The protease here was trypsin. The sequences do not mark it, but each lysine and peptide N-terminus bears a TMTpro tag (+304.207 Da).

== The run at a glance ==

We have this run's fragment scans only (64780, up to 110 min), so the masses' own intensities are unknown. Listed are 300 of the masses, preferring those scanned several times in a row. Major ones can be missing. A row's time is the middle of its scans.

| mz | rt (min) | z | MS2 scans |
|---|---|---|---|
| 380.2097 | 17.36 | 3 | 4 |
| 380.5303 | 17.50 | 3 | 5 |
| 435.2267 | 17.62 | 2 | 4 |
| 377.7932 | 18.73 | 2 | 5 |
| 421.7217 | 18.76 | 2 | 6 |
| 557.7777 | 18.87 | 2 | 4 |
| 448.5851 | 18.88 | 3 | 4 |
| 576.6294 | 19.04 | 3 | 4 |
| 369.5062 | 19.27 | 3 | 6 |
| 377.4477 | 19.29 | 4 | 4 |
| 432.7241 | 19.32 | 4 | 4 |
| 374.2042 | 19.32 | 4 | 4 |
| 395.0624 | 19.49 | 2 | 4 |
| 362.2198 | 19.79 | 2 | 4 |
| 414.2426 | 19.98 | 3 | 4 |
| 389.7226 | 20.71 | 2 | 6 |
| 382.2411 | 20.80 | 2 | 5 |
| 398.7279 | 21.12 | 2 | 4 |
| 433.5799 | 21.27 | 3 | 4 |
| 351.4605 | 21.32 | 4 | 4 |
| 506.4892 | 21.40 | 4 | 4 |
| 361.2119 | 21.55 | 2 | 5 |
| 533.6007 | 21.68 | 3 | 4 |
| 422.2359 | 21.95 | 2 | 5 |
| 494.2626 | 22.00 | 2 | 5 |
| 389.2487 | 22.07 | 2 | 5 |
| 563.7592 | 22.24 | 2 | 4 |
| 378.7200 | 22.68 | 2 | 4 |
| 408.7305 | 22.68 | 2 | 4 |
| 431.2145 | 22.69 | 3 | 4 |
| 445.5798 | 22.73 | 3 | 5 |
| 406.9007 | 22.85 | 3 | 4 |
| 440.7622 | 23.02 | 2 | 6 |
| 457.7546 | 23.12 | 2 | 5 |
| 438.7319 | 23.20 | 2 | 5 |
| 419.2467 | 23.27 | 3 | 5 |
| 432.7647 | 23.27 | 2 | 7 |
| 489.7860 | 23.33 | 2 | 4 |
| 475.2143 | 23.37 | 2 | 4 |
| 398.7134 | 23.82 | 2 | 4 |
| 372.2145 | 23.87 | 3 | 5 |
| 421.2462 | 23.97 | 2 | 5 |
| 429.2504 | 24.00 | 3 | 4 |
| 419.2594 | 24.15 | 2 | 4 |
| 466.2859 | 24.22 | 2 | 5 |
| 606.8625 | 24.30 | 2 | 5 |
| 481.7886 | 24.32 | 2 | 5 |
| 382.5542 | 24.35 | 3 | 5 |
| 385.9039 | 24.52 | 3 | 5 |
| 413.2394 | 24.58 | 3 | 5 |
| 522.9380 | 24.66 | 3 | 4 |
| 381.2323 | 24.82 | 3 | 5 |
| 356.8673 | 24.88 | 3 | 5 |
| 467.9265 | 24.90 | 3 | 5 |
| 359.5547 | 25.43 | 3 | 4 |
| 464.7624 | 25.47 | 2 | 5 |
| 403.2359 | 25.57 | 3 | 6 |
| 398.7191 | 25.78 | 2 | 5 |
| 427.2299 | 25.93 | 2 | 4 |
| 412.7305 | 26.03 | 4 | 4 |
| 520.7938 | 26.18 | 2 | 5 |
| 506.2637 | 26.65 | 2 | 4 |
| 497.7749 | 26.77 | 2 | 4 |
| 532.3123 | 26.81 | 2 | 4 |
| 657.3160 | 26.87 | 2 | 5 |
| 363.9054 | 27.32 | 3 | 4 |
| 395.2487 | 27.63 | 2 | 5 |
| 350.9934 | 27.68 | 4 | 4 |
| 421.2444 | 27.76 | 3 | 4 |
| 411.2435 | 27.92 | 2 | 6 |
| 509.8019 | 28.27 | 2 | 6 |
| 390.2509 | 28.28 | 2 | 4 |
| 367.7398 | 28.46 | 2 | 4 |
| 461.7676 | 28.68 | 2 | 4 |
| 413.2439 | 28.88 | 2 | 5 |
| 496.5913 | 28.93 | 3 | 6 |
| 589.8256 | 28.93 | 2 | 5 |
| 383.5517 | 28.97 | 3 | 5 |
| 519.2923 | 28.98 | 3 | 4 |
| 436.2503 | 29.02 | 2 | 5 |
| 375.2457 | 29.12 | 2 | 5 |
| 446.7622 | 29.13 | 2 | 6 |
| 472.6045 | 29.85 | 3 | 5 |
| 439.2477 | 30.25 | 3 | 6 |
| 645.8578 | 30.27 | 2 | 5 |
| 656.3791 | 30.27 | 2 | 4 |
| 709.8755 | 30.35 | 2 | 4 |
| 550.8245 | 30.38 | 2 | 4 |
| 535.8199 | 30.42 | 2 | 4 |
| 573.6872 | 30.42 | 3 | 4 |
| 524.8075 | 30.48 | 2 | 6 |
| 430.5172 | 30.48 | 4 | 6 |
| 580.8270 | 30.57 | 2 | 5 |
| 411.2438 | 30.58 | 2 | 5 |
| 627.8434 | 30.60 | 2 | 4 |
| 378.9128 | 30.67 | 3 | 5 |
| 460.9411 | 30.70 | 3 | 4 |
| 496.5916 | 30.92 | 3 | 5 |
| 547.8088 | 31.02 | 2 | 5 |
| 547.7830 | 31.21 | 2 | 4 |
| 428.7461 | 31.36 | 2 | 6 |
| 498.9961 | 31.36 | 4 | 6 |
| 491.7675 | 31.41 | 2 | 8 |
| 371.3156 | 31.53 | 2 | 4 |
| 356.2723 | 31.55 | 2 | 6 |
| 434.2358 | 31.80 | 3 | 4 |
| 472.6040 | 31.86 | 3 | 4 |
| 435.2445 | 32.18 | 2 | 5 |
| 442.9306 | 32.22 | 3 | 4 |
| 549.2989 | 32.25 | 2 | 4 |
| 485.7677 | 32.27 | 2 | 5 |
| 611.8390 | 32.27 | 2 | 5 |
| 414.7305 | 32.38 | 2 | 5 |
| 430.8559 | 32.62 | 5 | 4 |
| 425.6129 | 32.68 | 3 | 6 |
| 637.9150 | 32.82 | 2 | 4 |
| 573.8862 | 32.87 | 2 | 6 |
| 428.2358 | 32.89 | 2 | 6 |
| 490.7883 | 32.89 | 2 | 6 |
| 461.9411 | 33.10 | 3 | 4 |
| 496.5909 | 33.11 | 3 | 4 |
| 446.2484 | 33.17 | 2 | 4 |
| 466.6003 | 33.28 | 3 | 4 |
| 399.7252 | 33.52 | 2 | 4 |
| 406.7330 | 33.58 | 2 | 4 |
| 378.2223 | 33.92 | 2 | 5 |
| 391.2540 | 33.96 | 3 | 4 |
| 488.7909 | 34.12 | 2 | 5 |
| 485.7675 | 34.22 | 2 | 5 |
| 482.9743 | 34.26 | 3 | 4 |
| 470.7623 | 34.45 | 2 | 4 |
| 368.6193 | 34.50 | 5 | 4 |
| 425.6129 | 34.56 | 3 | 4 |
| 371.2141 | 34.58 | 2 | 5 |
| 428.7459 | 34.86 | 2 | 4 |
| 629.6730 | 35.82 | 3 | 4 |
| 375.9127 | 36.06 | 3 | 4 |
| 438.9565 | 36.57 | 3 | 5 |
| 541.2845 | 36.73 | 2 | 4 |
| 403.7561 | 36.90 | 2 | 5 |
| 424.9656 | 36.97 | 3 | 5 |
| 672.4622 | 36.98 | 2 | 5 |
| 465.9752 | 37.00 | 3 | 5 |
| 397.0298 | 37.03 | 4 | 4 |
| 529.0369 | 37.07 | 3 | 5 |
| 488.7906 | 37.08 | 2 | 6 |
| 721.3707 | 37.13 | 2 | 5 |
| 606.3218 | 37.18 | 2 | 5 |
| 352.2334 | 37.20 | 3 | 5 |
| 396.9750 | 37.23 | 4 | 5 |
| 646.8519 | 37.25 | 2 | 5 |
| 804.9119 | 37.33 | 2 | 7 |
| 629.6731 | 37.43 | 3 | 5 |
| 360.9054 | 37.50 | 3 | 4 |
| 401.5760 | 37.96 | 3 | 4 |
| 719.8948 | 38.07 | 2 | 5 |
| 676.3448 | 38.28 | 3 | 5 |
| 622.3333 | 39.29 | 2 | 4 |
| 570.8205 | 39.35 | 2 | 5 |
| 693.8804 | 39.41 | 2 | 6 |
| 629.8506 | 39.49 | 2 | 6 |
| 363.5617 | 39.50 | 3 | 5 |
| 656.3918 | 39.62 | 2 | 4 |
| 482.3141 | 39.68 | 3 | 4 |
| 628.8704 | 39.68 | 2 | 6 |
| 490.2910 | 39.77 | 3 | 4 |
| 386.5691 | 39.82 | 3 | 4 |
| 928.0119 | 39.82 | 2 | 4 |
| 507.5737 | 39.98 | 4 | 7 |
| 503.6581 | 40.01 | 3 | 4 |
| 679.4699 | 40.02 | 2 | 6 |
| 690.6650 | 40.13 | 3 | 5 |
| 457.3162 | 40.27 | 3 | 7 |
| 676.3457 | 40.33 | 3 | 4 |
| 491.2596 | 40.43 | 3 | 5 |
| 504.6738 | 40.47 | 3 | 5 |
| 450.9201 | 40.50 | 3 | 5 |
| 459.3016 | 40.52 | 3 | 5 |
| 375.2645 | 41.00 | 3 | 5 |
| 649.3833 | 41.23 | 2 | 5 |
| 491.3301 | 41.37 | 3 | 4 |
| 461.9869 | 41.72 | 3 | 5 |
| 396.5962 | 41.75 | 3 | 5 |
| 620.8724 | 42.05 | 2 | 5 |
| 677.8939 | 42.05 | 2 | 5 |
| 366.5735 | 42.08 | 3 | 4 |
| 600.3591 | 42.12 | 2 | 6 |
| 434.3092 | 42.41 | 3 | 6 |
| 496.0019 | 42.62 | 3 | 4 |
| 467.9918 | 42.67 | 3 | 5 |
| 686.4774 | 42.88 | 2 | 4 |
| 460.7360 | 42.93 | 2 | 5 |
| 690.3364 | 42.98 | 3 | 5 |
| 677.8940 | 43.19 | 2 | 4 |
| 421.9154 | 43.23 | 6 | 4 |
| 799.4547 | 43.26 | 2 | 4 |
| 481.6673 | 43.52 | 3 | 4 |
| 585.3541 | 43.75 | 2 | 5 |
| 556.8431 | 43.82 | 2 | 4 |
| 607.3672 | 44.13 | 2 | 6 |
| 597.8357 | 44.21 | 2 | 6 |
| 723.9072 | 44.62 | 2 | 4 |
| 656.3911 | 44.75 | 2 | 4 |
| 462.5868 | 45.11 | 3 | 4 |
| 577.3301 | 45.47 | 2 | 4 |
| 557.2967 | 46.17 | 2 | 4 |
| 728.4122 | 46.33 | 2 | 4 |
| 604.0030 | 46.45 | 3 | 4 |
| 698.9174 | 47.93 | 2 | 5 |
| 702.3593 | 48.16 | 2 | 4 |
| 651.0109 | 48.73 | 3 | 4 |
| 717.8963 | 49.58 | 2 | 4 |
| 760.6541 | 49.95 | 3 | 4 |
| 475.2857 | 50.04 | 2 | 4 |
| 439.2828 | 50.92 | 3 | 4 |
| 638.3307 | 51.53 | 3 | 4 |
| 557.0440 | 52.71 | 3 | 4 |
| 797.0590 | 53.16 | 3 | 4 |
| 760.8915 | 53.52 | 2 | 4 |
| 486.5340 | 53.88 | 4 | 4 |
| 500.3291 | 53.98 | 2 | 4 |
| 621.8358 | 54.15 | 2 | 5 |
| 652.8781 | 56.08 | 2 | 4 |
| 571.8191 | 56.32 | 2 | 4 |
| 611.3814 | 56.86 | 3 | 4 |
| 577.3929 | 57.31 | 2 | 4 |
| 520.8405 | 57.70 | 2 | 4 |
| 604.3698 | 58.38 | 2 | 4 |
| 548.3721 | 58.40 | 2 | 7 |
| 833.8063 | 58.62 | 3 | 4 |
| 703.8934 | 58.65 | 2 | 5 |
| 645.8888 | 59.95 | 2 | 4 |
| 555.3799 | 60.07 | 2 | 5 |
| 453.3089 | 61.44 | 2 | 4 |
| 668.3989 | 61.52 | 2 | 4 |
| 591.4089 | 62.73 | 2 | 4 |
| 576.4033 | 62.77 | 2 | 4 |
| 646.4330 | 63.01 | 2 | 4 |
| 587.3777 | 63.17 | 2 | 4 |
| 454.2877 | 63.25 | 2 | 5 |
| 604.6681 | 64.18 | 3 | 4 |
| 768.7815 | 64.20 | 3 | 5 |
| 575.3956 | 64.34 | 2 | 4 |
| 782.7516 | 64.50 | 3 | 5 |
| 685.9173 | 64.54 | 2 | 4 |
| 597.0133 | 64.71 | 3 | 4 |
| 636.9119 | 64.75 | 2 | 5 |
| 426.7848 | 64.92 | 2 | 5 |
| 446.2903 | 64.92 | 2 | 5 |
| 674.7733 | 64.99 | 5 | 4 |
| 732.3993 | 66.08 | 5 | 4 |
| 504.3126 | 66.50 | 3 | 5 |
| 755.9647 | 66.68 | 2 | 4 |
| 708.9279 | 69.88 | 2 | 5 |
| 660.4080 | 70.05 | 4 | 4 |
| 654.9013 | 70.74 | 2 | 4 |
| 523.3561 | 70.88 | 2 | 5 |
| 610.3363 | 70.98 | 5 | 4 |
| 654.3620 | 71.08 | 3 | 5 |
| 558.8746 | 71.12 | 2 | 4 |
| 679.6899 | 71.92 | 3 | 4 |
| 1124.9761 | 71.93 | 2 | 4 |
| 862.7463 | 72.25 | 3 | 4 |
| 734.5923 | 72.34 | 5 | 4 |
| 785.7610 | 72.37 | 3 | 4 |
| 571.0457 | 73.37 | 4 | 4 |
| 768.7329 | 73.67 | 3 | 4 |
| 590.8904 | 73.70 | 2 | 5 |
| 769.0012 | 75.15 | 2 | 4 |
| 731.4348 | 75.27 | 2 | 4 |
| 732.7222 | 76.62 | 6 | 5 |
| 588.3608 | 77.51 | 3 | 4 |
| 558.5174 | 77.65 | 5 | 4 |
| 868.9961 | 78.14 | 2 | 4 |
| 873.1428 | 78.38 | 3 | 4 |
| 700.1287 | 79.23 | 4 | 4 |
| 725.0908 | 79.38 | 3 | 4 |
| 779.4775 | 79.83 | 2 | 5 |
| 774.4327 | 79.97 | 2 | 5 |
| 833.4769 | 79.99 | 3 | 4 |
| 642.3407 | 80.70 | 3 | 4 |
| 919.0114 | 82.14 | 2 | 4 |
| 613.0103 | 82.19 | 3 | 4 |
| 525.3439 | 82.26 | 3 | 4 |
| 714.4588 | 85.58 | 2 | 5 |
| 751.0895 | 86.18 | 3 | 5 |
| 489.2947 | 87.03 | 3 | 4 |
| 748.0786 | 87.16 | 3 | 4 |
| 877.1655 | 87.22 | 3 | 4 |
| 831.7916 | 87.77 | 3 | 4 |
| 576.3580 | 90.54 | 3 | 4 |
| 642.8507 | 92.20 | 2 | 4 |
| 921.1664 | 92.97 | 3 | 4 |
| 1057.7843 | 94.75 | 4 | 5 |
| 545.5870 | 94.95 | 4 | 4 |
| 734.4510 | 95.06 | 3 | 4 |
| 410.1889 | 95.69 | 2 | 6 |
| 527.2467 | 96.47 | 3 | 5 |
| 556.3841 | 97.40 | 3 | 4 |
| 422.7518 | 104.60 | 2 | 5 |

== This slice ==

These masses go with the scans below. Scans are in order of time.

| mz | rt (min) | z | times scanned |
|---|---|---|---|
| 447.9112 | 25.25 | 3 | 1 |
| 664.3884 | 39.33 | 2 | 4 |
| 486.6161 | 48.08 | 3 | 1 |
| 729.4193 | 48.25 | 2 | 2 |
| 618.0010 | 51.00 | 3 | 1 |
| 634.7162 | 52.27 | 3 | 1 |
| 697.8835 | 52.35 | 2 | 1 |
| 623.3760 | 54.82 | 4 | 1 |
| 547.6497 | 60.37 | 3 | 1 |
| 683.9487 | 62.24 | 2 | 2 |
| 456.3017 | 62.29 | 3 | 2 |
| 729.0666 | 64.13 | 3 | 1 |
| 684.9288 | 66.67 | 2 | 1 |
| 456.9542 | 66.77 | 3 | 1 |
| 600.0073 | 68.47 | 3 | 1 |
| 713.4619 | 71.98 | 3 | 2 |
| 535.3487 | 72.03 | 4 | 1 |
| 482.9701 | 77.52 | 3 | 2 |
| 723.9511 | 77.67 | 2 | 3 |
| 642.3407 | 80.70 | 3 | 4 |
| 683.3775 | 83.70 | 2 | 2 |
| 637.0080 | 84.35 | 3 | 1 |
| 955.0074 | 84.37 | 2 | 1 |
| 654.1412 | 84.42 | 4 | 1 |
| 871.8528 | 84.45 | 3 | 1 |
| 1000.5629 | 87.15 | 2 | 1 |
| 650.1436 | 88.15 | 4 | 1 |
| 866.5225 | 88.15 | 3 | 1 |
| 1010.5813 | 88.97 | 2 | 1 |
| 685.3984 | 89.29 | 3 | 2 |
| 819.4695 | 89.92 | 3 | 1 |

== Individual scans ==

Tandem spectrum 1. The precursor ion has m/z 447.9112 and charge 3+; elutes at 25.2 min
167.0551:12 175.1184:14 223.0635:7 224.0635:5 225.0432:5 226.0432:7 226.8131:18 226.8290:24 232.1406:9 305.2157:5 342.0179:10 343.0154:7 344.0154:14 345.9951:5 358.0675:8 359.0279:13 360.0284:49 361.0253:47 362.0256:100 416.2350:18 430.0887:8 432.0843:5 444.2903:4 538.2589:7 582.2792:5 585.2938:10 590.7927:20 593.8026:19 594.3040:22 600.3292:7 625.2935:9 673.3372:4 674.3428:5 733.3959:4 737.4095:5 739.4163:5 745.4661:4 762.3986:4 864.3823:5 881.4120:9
Assigned peaks:
y1+ +R 175.1184
y4+ +FSE 538.2589
y5+ +S 625.2935
y7+ +QQ 881.4120
y7-NH3+ 864.3823
cleaved tag 305.2157
Top hit: RQQSFSER
Confidence in the match: 0.90

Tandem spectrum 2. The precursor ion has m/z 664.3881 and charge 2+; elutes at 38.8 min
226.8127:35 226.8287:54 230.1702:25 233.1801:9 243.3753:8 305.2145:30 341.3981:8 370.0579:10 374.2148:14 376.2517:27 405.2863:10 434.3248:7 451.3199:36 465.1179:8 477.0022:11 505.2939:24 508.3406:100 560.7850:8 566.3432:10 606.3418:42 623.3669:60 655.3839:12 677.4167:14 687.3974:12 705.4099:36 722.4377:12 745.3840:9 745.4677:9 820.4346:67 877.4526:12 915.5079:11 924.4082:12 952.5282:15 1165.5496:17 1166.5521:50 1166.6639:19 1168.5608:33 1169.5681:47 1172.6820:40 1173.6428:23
Assigned peaks:
y1+ +K 451.3199
y2+ +G 508.3406
y3+ +D 623.3669
y4+ +V 722.4377
y6+ +ET 952.5282
b1+ +A 376.2517
b2+ +E 505.2939
b3+ +T 606.3418
b4+ +V 705.4099
b5+ +D 820.4346
b6+ +G 877.4526
b4-H2O+ 687.3974
a4+ 677.4167
parent-H2O++ 655.3839
cleaved tag 305.2145
Top hit: AETVDGK
Confidence in the match: 0.99

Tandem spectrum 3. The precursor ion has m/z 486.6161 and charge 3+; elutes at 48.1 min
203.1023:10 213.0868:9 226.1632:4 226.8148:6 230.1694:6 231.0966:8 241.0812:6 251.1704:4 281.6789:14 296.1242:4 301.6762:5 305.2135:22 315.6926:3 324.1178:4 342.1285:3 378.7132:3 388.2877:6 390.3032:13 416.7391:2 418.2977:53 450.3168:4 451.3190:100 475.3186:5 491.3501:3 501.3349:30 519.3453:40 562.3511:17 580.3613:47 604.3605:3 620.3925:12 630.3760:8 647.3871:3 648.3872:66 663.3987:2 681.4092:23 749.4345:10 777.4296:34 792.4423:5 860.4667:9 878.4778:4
Assigned peaks:
y1+ +K 451.3190
y1++ 226.1632
y2+ +E 580.3613
y3+ +T 681.4092
b1+ +L 418.2977
b2+ +T 519.3453
b3+ +E 648.3872
b4+ +E 777.4296
b5+ +T 878.4778
y2-H2O+ 562.3511
y2-H2O++ 281.6789
y3-H2O+ 663.3987
y4-H2O+ 792.4423
b2-H2O+ 501.3349
b3-H2O+ 630.3760
b5-H2O+ 860.4667
a1+ 390.3032
a2+ 491.3501
a3+ 620.3925
a4+ 749.4345
int TE-CO 203.1023
int TE-H2O 213.0868
int TE 231.0966
cleaved tag 305.2135
Top hit: LTEETEK
Confidence in the match: 0.85

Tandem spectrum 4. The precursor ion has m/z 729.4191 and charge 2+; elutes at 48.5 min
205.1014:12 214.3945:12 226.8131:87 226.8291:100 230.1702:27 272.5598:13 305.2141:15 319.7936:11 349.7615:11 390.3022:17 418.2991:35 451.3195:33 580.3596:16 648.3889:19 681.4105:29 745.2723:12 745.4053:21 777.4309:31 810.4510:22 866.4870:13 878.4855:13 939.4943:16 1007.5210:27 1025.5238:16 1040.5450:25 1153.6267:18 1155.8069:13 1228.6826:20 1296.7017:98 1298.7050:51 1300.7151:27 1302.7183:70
Same neutral mass as scan 3, in a different charge state and at about the same time. Shared peaks include scan 3's b1+, b3+, b4+, b5+, y1+, y2+ and y3+.
Assigned peaks:
y1+ +K 451.3195
y2+ +E 580.3596
y3+ +T 681.4105
y4+ +E 810.4510
y5+ +E 939.4943
y6+ +T 1040.5450
b1+ +L 418.2991
b3+ +TE 648.3889
b4+ +E 777.4309
b5+ +T 878.4855
b6+ +E 1007.5210
a1+ 390.3022
cleaved tag 305.2141
Top hit: LTEETEK
Confidence in the match: 0.95

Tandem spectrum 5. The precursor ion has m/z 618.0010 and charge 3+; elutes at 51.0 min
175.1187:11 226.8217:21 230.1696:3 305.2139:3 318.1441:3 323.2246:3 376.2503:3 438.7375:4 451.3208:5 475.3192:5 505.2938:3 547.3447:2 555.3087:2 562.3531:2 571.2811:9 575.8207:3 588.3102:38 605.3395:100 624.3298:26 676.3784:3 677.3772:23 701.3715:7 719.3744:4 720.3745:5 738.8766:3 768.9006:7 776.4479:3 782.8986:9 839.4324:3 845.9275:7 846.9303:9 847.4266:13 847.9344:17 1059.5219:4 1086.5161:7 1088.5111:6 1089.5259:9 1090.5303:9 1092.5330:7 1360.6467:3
Assigned peaks:
y1+ +R 175.1187
y5+ 605.3395
y6+ +D 720.3745
y7++ +R 438.7375
y10++ +VAE 588.3102
y13++ +VSD 738.8766
b1+ +A 376.2503
b2+ +V 475.3192
b3+ +S 562.3531
b4+ +D 677.3772
b5+ +V 776.4479
b9++ 624.3298
b11++ +PG 701.3715
b12++ +Y 782.8986
b13++ +L 839.4324
y9-NH3+ 1059.5219
y12-NH3+ 1360.6467
int PGY 318.1441
cleaved tag 305.2139
Top hit: AVSDVAERDPGYLR
Confidence in the match: 0.99

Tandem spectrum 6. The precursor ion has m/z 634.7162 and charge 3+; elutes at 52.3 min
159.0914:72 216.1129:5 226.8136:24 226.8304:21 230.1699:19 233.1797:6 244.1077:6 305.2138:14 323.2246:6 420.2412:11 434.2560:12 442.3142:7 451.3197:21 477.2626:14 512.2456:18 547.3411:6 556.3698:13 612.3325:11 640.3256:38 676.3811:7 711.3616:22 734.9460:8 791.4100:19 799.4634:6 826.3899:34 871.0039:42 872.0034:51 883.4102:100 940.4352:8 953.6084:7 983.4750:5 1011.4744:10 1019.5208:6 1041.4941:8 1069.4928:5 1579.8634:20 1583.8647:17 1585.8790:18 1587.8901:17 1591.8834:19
Assigned peaks:
y1+ +K 451.3197
y2++ +K 442.3142
y4++ +VE 556.3698
y7++ +IQ[Deamidated]D 734.9460
b1+ +E 434.2560
b2+ +I 547.3411
b3+ +Q[Deamidated] 676.3811
b4+ +D 791.4100
b6+ +VE 1019.5208
cleaved tag 305.2138
Top hit: EIQ[Deamidated]DVEKK
Confidence in the match: 0.90

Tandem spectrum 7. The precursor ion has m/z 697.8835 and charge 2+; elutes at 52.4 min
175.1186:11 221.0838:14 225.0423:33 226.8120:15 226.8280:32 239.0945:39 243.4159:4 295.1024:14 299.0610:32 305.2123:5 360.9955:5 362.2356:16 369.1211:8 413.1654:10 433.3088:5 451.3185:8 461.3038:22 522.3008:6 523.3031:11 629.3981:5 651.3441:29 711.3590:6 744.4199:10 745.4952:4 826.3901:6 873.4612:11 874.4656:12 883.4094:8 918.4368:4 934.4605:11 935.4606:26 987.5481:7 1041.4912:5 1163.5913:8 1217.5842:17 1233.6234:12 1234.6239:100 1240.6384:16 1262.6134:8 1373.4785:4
Assigned peaks:
y1+ +R 175.1186
y4+ +IYA 522.3008
y5+ +E 651.3441
y8+ +PAD 934.4605
b1+ +G 362.2356
b2+ +V 461.3038
b4+ +PA 629.3981
b5+ +D 744.4199
b6+ +E 873.4612
a2+ 433.3088
int PADE 413.1654
cleaved tag 305.2123
b6+ 13C 874.4656
Top hit: GVPADEIYAR
Confidence in the match: 0.99

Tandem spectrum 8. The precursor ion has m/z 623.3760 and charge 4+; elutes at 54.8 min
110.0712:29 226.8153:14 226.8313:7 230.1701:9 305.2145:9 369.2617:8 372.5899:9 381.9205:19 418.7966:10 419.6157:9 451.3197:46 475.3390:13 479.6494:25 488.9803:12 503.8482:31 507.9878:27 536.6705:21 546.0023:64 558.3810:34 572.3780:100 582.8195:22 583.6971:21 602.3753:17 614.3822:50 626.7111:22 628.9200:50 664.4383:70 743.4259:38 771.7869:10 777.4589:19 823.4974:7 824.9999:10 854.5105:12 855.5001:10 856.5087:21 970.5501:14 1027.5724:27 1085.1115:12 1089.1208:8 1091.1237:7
Assigned peaks: none
Top hit: unassigned

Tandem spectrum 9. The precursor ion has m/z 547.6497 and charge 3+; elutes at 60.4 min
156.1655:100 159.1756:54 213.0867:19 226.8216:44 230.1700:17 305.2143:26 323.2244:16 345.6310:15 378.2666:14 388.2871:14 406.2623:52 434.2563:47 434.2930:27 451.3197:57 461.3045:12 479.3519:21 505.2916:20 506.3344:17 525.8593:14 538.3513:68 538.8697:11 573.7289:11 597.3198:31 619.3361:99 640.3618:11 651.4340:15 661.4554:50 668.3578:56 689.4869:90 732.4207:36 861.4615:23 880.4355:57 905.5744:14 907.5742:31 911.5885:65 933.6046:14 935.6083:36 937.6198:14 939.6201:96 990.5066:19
Assigned peaks:
y1+ +K 451.3197
y2+ +S 538.3513
y3+ +L 651.4340
b1+ +E 434.2563
b2+ +A 505.2916
b3+ +N 619.3361
b4+ +L 732.4207
b5+ +E 861.4615
b6+ +E 990.5066
y1-NH3+ 434.2930
a1+ 406.2623
cleaved tag 305.2143
Top hit: EANLEELSK
Confidence in the match: 0.99

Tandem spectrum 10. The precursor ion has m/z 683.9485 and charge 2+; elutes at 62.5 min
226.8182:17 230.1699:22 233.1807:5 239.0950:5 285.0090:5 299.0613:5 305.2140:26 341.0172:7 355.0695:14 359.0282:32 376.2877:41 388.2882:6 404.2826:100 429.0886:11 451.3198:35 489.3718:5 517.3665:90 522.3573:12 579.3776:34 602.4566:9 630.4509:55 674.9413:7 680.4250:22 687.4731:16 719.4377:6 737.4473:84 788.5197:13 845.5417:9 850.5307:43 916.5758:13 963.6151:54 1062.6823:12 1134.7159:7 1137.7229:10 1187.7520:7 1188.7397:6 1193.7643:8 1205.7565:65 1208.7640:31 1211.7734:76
Assigned peaks:
y1+ +K 451.3198
y2+ +A 522.3573
y3+ +G 579.3776
y4+ +T 680.4250
y5+ +G 737.4473
y6+ +I 850.5307
y7+ +L 963.6151
b1+ +V 404.2826
b2+ +L 517.3665
b3+ +I 630.4509
b4+ +G 687.4731
b5+ +T 788.5197
b6+ +G 845.5417
b7+ +A 916.5758
y5-H2O+ 719.4377
a1+ 376.2877
a2+ 489.3718
a3+ 602.4566
parent-H2O++ 674.9413
cleaved tag 305.2140
Top hit: VLIGTGAK
Confidence in the match: 0.99

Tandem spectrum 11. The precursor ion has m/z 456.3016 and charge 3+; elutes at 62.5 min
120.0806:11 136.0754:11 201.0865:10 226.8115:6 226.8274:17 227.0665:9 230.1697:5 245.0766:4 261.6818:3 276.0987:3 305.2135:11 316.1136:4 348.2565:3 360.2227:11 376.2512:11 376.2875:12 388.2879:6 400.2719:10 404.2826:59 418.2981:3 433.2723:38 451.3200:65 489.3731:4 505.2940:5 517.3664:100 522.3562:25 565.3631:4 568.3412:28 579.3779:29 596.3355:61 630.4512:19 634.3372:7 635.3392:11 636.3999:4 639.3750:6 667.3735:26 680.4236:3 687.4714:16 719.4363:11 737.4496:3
Same neutral mass as scan 10, at another charge and at about the same time. Recurring here: scan 10's b2+, b3+, b4+, y1+, y2+, y3+, y4+ and y5+.
Assigned peaks:
y1+ +K 451.3200
y2+ +A 522.3562
y2++ 261.6818
y3+ +G 579.3779
y4+ +T 680.4236
y5+ +G 737.4496
b1+ +V 404.2826
b2+ +L 517.3664
b3+ +I 630.4512
b4+ +G 687.4714
y5-H2O+ 719.4363
y5-H2O++ 360.2227
a1+ 376.2875
a2+ 489.3731
cleaved tag 305.2135
Top hit: VLIGTGAK
Confidence in the match: 0.99

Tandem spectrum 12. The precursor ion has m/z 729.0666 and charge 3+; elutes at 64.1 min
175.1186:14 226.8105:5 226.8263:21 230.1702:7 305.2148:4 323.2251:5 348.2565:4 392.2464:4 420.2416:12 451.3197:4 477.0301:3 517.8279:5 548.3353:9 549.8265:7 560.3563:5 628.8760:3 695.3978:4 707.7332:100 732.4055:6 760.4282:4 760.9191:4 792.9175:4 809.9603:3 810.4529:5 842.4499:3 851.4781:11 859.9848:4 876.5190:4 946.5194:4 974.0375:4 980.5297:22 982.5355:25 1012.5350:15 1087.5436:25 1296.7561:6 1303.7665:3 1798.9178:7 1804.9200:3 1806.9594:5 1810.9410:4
Assigned peaks:
y1+ +R 175.1186
y6+ 732.4055
y9+ +PEE 1087.5436
y10++ +K 760.4282
y11++ +V 809.9603
b1+ +D 420.2416
b4++ +M[Oxidation]VK 549.8265
b8++ 792.9175
b9++ +V 842.4499
a1+ 392.2464
parent-CH4SO+++ 707.7332
cleaved tag 305.2148
Top hit: DM[Oxidation]VKPEEMVVLDR
Confidence in the match: 0.99

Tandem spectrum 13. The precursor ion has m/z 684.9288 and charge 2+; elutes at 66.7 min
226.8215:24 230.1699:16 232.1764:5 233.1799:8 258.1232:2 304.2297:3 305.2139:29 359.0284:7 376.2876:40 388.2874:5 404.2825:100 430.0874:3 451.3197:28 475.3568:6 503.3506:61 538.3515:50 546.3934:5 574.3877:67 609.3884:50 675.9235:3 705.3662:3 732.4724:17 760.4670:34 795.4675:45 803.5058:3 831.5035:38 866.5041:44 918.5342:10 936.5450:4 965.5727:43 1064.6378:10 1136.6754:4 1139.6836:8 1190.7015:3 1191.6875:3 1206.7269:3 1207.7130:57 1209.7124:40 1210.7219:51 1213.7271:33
Assigned peaks:
y1+ +K 451.3197
y2+ +S 538.3515
y3+ +A 609.3884
y4+ +W 795.4675
y5+ +A 866.5041
y6+ +V 965.5727
b1+ +V 404.2825
b2+ +V 503.3506
b3+ +A 574.3877
b4+ +W 760.4670
b5+ +A 831.5035
b6+ +S 918.5342
a1+ 376.2876
a2+ 475.3568
a3+ 546.3934
a4+ 732.4724
a5+ 803.5058
parent-H2O++ 675.9235
int AW 258.1232
cleaved tag 305.2139
Top hit: VVAWASK
Confidence in the match: 0.99

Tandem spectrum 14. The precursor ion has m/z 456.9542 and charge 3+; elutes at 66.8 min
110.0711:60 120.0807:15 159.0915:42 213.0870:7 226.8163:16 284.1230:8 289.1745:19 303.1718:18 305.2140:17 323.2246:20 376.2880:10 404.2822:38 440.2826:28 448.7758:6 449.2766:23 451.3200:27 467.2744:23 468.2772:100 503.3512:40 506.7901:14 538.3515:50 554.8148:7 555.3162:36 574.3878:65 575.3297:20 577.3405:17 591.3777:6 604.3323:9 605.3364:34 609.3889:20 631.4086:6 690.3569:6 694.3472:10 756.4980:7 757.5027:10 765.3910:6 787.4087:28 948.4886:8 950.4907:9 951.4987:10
Same neutral mass as scan 13, in a different charge state and at about the same time. Recurring here: that scan's b1+, b2+, b3+, y1+, y2+ and y3+.
Assigned peaks:
y1+ +K 451.3200
y2+ +S 538.3515
y3+ +A 609.3889
b1+ +V 404.2822
b2+ +V 503.3512
b3+ +A 574.3878
y3-H2O+ 591.3777
a1+ 376.2880
imm(W) 159.0915
cleaved tag 305.2140
Top hit: VVAWASK
Confidence in the match: 0.99

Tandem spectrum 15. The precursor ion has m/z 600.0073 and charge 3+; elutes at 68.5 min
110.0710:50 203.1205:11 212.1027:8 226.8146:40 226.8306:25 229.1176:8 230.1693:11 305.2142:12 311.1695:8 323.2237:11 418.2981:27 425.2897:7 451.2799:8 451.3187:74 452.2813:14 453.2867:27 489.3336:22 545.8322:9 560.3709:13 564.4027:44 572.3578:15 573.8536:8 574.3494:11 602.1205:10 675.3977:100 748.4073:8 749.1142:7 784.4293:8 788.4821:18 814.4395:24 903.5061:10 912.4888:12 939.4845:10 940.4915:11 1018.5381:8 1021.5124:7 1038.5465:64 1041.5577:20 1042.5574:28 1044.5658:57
Assigned peaks:
y1+ +K 451.3187
y2+ +L 564.4027
b1+ +I 418.2981
b2+ +A 489.3336
b3+ +A 560.3709
b4+ +D 675.3977
b5+ +I 788.4821
b6+ +D 903.5061
b7+ +D 1018.5381
cleaved tag 305.2142
Top hit: IAADIDDSELK
Confidence in the match: 0.99

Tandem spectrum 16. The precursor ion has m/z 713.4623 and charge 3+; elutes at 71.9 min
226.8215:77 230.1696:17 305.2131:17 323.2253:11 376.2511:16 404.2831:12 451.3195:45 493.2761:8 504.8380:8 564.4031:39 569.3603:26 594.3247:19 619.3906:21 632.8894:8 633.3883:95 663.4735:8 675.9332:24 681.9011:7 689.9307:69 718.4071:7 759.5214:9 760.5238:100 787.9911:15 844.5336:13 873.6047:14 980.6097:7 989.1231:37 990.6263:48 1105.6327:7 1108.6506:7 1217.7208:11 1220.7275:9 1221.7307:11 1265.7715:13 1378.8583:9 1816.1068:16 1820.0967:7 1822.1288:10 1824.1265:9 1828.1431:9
Assigned peaks:
y1+ +K 451.3195
y2+ +L 564.4031
y3+ +V 663.4735
y4+ +P 760.5238
y5+ +L 873.6047
b1+ +A 376.2511
b4++ +SIK 504.8380
b5++ +E 569.3603
b6+ +Q 1265.7715
b6++ 633.3883
b7+ +L 1378.8583
b7++ 689.9307
b9++ +PV 787.9911
b10++ +L 844.5336
cleaved tag 305.2131
Top hit: ASIKEQLPVLK
Confidence in the match: 0.99

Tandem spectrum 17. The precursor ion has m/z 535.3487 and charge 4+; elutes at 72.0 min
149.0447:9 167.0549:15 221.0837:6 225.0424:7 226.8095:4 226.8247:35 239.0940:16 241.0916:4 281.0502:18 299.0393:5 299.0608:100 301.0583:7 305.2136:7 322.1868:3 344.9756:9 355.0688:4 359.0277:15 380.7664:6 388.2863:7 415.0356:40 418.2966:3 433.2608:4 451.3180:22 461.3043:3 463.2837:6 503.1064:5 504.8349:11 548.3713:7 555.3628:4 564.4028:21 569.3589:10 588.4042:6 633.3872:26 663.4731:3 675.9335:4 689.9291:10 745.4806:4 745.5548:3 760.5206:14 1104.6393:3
The same neutral mass as scan 16, in a different charge state and at about the same time. Recurring here: scan 16's b4++, b5++, b6++, b7++, y1+, y2+, y3+ and y4+.
Assigned peaks:
y1+ +K 451.3180
y2+ +L 564.4028
y3+ +V 663.4731
y4+ +P 760.5206
y4++ 380.7664
b2+ +AS 463.2837
b4++ +IK 504.8349
b5++ +E 569.3589
b6++ +Q 633.3872
b7++ +L 689.9291
a3+ 548.3713
cleaved tag 305.2136
Top hit: ASIKEQLPVLK
Confidence in the match: 0.99

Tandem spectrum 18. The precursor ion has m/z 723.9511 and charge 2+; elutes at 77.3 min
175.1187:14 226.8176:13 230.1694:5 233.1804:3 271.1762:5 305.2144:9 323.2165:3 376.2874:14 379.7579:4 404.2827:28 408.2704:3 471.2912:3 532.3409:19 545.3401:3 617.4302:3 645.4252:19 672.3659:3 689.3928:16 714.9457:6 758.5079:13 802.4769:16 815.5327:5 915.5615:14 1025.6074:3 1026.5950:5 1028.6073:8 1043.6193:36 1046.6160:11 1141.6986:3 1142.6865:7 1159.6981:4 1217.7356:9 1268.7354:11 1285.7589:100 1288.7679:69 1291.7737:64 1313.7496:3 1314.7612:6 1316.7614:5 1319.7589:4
Assigned peaks:
y1+ +R 175.1187
y5+ 545.3401
y7+ +GS 689.3928
y8+ +L 802.4769
y9+ +L 915.5615
y10+ +Q 1043.6193
b1+ +V 404.2827
b2+ +Q 532.3409
b3+ +L 645.4252
b4+ +L 758.5079
b5+ +G 815.5327
b8+ +SGS 1046.6160
b9+ +I 1159.6981
y2-NH3+ 271.1762
y4-NH3+ 471.2912
y7-NH3+ 672.3659
y10-H2O+ 1025.6074
y10-NH3+ 1026.5950
b8-H2O+ 1028.6073
b9-H2O+ 1141.6986
a1+ 376.2874
a3+ 617.4302
parent-H2O++ 714.9457
cleaved tag 305.2144
Top hit: VQLLGSGSILR
Confidence in the match: 0.99

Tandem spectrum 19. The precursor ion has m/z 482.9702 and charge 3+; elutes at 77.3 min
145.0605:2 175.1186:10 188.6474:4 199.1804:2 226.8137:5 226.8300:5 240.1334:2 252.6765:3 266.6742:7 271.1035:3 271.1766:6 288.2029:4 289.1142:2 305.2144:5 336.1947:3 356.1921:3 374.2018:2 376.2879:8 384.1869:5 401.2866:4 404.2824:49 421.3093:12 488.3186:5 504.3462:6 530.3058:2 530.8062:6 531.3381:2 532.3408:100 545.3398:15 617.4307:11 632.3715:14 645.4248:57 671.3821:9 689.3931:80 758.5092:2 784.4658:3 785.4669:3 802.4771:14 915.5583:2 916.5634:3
Same neutral mass as scan 18, in a different charge state and at about the same time. Shared peaks include scan 18's b2+, b3+, b4+, y1+, y5+, y7+, y8+ and y9+.
Assigned peaks:
y1+ +R 175.1186
y2+ +L 288.2029
y3+ +I 401.2866
y4+ +S 488.3186
y5+ +G 545.3398
y6+ +S 632.3715
y7+ +G 689.3931
y8+ +L 802.4771
y9+ +L 915.5583
b1+ +V 404.2824
b2+ +Q 532.3408
b3+ +L 645.4248
b4+ +L 758.5092
y2-NH3+ 271.1766
y7-H2O+ 671.3821
y7-H2O++ 336.1947
y8-H2O+ 784.4658
a1+ 376.2879
a2+ 504.3462
a3+ 617.4307
int GS 145.0605
int GSGS 289.1142
cleaved tag 305.2144
Top hit: VQLLGSGSILR
Confidence in the match: 0.99

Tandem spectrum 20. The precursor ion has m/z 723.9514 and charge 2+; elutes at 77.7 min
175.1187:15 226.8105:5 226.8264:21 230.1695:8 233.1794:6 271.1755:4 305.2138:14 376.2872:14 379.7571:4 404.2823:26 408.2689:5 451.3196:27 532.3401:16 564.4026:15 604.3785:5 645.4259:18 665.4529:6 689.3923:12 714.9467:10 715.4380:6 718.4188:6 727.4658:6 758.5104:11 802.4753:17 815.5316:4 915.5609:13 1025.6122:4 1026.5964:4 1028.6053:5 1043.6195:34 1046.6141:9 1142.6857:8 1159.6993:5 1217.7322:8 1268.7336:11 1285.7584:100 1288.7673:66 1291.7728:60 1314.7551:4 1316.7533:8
Same neutral mass as scan 19, at another charge and at about the same time. Recurring here: scan 19's b1+, b2+, b3+, b4+, y1+, y7+, y8+ and y9+.
Assigned peaks:
y1+ +R 175.1187
y7+ 689.3923
y8+ +L 802.4753
y9+ +L 915.5609
y10+ +Q 1043.6195
b1+ +V 404.2823
b2+ +Q 532.3401
b3+ +L 645.4259
b4+ +L 758.5104
b5+ +G 815.5316
b8+ +SGS 1046.6141
b9+ +I 1159.6993
y2-NH3+ 271.1755
y10-H2O+ 1025.6122
y10-NH3+ 1026.5964
b8-H2O+ 1028.6053
a1+ 376.2872
parent-H2O++ 714.9467
parent-NH3++ 715.4380
cleaved tag 305.2138
Top hit: VQLLGSGSILR
Confidence in the match: 0.99

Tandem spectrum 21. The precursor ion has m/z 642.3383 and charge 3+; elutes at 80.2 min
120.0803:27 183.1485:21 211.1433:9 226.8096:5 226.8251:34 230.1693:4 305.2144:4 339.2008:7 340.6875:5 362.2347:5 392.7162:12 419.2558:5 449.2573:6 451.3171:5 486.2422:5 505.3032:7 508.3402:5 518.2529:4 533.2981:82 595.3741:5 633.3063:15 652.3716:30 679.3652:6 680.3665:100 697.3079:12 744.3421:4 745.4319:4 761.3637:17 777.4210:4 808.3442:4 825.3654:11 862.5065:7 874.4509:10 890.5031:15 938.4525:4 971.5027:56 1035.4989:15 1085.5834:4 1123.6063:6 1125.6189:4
Assigned peaks:
y5+ 697.3079
y6+ +Q 825.3654
y7+ +L 938.4525
y8+ +P 1035.4989
y8++ 518.2529
b1+ +G 362.2347
b2+ +G 419.2558
b3+ +N 533.2981
b4+ +F 680.3665
b5+ +P 777.4210
b6+ +L 890.5031
y4-CH4SO+ 486.2422
y5-CH4SO+ 633.3063
y6-CH4SO+ 761.3637
y6-NH3+ 808.3442
y7-CH4SO+ 874.4509
y8-CH4SO+ 971.5027
a3+ 505.3032
a4+ 652.3716
a6+ 862.5065
int PL-CO 183.1485
int PL 211.1433
int PLQ 339.2008
imm(F) 120.0803
cleaved tag 305.2144
Top hit: GGNFPLPLQFNNM[Oxidation]R
Confidence in the match: 0.99

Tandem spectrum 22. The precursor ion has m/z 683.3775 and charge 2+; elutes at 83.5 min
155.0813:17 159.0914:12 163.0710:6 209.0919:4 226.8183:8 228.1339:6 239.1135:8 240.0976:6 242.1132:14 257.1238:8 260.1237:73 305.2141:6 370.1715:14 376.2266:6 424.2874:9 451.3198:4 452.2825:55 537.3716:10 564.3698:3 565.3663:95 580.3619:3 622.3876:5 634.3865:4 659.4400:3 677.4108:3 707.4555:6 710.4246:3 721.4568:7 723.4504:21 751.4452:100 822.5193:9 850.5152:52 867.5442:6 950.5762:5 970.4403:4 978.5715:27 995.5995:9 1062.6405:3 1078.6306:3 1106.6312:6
Assigned peaks:
y2+ +GS 163.0710
y3+ +P 260.1237
b1+ +F 452.2825
b2+ +I 565.3663
b3+ +W 751.4452
b4+ +V 850.5152
b5+ +Q 978.5715
b6+ +Q 1106.6312
y3-H2O+ 242.1132
y4-H2O+ 370.1715
a1+ 424.2874
a2+ 537.3716
a3+ 723.4504
a4+ 822.5193
a5+ 950.5762
a6+ 1078.6306
int PG 155.0813
int VQ 228.1339
int QQ 257.1238
imm(W) 159.0914
cleaved tag 305.2141
Top hit: FIWVQQPGS
Confidence in the match: 0.99

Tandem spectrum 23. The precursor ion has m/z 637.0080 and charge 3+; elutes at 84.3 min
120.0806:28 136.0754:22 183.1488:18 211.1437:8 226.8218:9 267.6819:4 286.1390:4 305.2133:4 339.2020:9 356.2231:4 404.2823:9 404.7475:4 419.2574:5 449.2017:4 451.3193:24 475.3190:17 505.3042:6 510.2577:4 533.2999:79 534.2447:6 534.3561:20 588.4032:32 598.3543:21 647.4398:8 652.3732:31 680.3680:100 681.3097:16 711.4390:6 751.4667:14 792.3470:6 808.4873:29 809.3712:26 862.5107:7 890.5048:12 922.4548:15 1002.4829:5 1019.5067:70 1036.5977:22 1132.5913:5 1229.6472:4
Compared with scan 21, the neutral mass is about 15.99 Da lighter. Shared peaks include that scan's b2+, b3+, b4+ and b6+. Shifted by that mass, divided by the ion's charge: scan 21's y5+ to 681.3097, y6+ to 809.3712, y7+ to 922.4548, y8+ to 1019.5067, y8++ to 510.2577.
Assigned peaks:
y4+ 534.2447
y5+ +F 681.3097
y6+ +Q 809.3712
y7+ +L 922.4548
y8+ +P 1019.5067
y8++ 510.2577
y9+ +L 1132.5913
y10+ +P 1229.6472
b2+ +GG 419.2574
b3+ +N 533.2999
b4+ +F 680.3680
b6+ +PL 890.5048
y6-NH3+ 792.3470
y8-NH3+ 1002.4829
a3+ 505.3042
a4+ 652.3732
a6+ 862.5107
int PL-CO 183.1488
int PL 211.1437
int PLQ 339.2020
imm(F) 120.0806
cleaved tag 305.2133
Top hit: GGNFPLPLQFNNMR
Confidence in the match: 0.99
Likely co-fragmented peptide: VALYGIDYLM[Oxidation]K/3 at m/z 637.37, with y1+ 451.3193, b2+ 475.3190, b3+ 588.4032, y2+ 598.3543, y3+ 711.4390, b4+ 751.4667, b5+ 808.4873, b7+ 1036.5977

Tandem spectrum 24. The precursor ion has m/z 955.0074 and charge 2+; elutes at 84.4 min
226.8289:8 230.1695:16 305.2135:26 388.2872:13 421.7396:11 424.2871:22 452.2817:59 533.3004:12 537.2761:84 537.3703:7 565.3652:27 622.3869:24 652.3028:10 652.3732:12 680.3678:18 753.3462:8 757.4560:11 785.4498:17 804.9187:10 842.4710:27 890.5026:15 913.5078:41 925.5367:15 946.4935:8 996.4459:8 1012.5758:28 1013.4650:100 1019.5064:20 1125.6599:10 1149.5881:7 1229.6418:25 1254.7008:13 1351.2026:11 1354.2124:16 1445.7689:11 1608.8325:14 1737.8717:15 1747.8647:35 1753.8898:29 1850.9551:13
Same neutral mass as scan 23, in a different charge state and at about the same time. Recurring here: that scan's b3+, b4+, b6+, y8+ and y10+.
Assigned peaks:
y8+ 1019.5064
y10+ +PL 1229.6418
b3+ +GGN 533.3004
b4+ +F 680.3678
b6+ +PL 890.5026
a4+ 652.3732
parent-NH3++ 946.4935
cleaved tag 305.2135
Top hit: GGNFPLPLQFNNMR
Confidence in the match: 0.60

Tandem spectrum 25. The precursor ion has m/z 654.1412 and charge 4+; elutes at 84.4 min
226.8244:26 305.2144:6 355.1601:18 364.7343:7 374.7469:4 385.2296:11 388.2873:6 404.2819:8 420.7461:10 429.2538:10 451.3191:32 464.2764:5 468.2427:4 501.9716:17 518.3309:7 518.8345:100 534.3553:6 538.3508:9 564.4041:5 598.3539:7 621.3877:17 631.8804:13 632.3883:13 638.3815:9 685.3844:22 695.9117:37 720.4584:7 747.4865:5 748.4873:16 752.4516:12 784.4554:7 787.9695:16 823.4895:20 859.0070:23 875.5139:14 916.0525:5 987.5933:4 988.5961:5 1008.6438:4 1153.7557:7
Assigned peaks:
y1+ +K 451.3191
y2+ +M[Oxidation] 598.3539
y3+ +S 685.3844
y4+ +V 784.4554
b4++ 518.8345
b6++ +PE 631.8804
b7++ +Q 695.9117
b8++ +L 752.4516
b9++ +A 787.9695
b10++ +A 823.4895
b11++ +A 859.0070
y2-CH4SO+ 534.3553
y3-CH4SO+ 621.3877
y4-CH4SO+ 720.4584
int PEQ 355.1601
int PEQL 468.2427
cleaved tag 305.2144
Top hit: GELKPEQLAAALVSM[Oxidation]K
Confidence in the match: 0.99

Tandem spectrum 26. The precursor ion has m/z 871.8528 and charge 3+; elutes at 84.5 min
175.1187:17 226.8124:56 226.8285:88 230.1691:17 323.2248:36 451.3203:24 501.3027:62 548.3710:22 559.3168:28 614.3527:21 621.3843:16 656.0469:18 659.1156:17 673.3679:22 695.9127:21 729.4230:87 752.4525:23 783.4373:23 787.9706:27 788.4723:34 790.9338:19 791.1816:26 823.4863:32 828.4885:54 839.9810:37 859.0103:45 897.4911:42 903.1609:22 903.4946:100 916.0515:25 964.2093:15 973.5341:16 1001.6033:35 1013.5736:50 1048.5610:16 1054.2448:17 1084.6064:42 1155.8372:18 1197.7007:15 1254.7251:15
Same neutral mass as scan 25, at another charge and at about the same time. Recurring here: scan 25's b7++, b8++, b9++, b10++, b11++ and y1+.
Assigned peaks:
y1+ +K 451.3203
b7++ 695.9127
b8++ +L 752.4525
b9++ +A 787.9706
b10++ +A 823.4863
b11++ +A 859.0103
y3-CH4SO+ 621.3843
b9++ 13C 788.4723
Top hit: GELKPEQLAAALVSM[Oxidation]K
Confidence in the match: 0.90

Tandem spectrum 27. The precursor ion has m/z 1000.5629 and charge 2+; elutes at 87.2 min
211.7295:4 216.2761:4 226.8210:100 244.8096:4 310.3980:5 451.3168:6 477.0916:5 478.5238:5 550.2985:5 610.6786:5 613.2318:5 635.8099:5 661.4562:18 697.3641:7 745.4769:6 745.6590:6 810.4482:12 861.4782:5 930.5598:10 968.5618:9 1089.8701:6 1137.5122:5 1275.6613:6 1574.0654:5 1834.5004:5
Assigned peaks:
y1+ +K 451.3168
y3+ +PL 661.4562
y6+ +GPD 930.5598
b2+ +NM 550.2985
b3+ +F 697.3641
b4+ +L 810.4482
parent-CH4SO++ 968.5618
Top hit: NMFLM[Oxidation]LGPDPLK
Confidence in the match: 0.99

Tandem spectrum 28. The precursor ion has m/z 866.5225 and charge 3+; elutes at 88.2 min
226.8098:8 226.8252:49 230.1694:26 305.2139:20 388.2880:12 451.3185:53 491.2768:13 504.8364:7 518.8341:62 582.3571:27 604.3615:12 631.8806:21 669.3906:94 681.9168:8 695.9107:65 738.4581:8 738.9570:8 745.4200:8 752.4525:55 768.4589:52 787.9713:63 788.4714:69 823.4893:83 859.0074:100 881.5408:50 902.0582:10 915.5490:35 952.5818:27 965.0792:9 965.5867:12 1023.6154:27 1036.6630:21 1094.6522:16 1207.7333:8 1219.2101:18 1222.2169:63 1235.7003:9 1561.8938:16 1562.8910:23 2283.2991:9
Relative to scan 25, this peptide measures about 15.99 Da lighter. Recurring here: that scan's b4++, b6++, b7++, b8++, b9++, b10++, b11++ and y1+. Shifted by that mass: scan 25's y2+ to 582.3571, y3+ to 669.3906, y4+ to 768.4589.
Assigned peaks:
y1+ +K 451.3185
y2+ +M 582.3571
y3+ +S 669.3906
y4+ +V 768.4589
y5+ +L 881.5408
y6+ +A 952.5818
y7+ +A 1023.6154
y8+ +A 1094.6522
y9+ +L 1207.7333
y12+ +PEQ 1561.8938
b2+ +GE 491.2768
b3+ +L 604.3615
b4+ +K 1036.6630
b4++ 518.8341
b6++ +PE 631.8806
b7++ +Q 695.9107
b8++ +L 752.4525
b9++ +A 787.9713
b10++ +A 823.4893
b11++ +A 859.0074
b12++ +L 915.5490
b13++ +V 965.0792
cleaved tag 305.2139
b9++ 13C 788.4714
b13++ 13C 965.5867
y12+ 13C 1562.8910
Top hit: GELKPEQLAAALVSMK
Confidence in the match: 0.99

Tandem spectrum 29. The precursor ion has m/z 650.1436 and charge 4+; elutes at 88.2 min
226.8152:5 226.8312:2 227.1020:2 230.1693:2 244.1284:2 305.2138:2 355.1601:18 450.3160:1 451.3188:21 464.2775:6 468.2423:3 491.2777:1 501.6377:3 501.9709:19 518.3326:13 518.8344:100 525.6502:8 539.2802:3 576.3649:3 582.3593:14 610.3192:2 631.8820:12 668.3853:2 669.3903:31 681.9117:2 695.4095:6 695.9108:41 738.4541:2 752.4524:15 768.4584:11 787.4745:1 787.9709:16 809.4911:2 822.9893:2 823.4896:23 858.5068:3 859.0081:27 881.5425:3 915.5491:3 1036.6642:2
Same neutral mass as scan 28, at another charge and at about the same time. The peaks in common include scan 28's b10++, b11++, b12++, y1+, y2+, y3+, y4+ and y5+.
Assigned peaks:
y1+ +K 451.3188
y2+ +M 582.3593
y3+ +S 669.3903
y4+ +V 768.4584
y5+ +L 881.5425
b2+ +GE 491.2777
b4+ +LK 1036.6642
b4++ 518.8344
b6++ +PE 631.8820
b7++ +Q 695.9108
b8++ +L 752.4524
b9++ +A 787.9709
b10++ +A 823.4896
b11++ +A 859.0081
b12++ +L 915.5491
a3+ 576.3649
int PE 227.1020
int PEQ 355.1601
int PEQL 468.2423
int PEQLA 539.2802
int PEQLAA 610.3192
cleaved tag 305.2138
Top hit: GELKPEQLAAALVSMK
Confidence in the match: 0.99

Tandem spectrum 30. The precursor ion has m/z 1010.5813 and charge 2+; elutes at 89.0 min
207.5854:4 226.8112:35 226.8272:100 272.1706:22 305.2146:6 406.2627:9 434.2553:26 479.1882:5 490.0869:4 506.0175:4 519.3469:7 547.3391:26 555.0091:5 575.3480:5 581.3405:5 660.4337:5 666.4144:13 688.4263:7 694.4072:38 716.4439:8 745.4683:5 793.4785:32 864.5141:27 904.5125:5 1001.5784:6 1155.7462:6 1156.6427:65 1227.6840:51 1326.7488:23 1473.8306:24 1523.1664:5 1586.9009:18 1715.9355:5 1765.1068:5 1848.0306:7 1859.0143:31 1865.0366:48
Assigned peaks:
y6+ 716.4439
y11+ 1156.6427
y12+ +A 1227.6840
y13+ +V 1326.7488
y15+ +LF 1586.9009
b1+ +E 434.2553
b2+ +L 547.3391
b3+ +F 694.4072
b4+ +V 793.4785
b5+ +A 864.5141
a1+ 406.2627
a2+ 519.3469
a3+ 666.4144
parent-H2O++ 1001.5784
cleaved tag 305.2146
Top hit: ELFVAPAASNPFLLAR
Confidence in the match: 0.90

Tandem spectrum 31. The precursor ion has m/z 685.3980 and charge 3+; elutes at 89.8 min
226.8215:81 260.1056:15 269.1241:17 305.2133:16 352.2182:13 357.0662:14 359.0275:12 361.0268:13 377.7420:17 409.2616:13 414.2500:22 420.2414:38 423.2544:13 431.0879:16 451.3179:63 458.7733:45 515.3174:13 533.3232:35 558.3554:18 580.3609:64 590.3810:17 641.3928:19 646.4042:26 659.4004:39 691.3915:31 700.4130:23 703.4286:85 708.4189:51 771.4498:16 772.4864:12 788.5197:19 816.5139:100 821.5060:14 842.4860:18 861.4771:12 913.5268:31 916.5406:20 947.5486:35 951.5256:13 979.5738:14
Assigned peaks:
y1+ +K 451.3179
y2+ +E 580.3609
y3+ +Q 708.4189
y4+ +L 821.5060
y6+ +GT 979.5738
b1+ +N[Deamidated] 420.2414
b2+ +L 533.3232
b3+ +L 646.4042
b4+ +G 703.4286
b5+ +L 816.5139
b6+ +M 947.5486
y3-NH3+ 691.3915
b2-H2O+ 515.3174
a5+ 788.5197
int MQ 260.1056
cleaved tag 305.2133
Top hit: N[Deamidated]LLGLMQGTLQEK
Confidence in the match: 0.99

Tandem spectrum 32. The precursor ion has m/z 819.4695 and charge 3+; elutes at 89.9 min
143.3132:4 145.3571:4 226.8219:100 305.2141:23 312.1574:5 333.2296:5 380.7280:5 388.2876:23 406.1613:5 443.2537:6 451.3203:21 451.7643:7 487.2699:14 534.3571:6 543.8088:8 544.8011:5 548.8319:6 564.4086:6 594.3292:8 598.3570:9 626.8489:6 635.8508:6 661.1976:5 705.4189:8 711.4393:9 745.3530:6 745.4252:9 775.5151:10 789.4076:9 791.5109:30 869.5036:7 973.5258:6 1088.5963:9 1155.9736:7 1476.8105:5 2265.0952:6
Assigned peaks:
y1+ +K 451.3203
y2+ +M[Oxidation] 598.3570
y3+ +I 711.4393
y5+ +SA 869.5036
b6+ 789.4076
b8+ +IA 973.5258
y2-CH4SO+ 534.3571
cleaved tag 305.2141
Top hit: DGPSAGIALTTSIVSAIM[Oxidation]K
Confidence in the match: 0.90

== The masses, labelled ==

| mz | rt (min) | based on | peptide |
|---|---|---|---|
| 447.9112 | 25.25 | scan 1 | RQQSFSER |
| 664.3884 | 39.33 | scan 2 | AETVDGK |
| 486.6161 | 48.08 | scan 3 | LTEETEK |
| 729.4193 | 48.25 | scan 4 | LTEETEK |
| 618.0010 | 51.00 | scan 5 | AVSDVAERDPGYLR |
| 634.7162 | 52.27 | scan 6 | EIQ[Deamidated]DVEKK |
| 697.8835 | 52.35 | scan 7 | GVPADEIYAR |
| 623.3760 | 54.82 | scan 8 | unassigned |
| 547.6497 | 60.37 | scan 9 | EANLEELSK |
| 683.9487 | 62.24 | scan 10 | VLIGTGAK |
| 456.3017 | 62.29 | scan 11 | VLIGTGAK |
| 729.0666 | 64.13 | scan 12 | DM[Oxidation]VKPEEMVVLDR |
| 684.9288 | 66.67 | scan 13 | VVAWASK |
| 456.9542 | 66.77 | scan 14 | VVAWASK |
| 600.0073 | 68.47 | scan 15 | IAADIDDSELK |
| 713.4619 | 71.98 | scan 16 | ASIKEQLPVLK |
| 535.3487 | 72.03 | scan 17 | ASIKEQLPVLK |
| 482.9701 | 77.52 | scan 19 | VQLLGSGSILR |
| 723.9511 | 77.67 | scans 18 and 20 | VQLLGSGSILR |
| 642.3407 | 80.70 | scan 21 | GGNFPLPLQFNNM[Oxidation]R |
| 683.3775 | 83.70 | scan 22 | FIWVQQPGS |
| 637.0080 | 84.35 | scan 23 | GGNFPLPLQFNNMR |
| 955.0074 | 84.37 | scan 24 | GGNFPLPLQFNNMR (uncertain) |
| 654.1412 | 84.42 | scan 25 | GELKPEQLAAALVSM[Oxidation]K |
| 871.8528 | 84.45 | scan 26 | GELKPEQLAAALVSM[Oxidation]K |
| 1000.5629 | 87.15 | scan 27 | NMFLM[Oxidation]LGPDPLK |
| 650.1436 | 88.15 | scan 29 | GELKPEQLAAALVSMK |
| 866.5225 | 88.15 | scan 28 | GELKPEQLAAALVSMK |
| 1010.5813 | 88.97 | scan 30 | ELFVAPAASNPFLLAR |
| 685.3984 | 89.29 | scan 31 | N[Deamidated]LLGLMQGTLQEK |
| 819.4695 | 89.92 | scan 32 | DGPSAGIALTTSIVSAIM[Oxidation]K |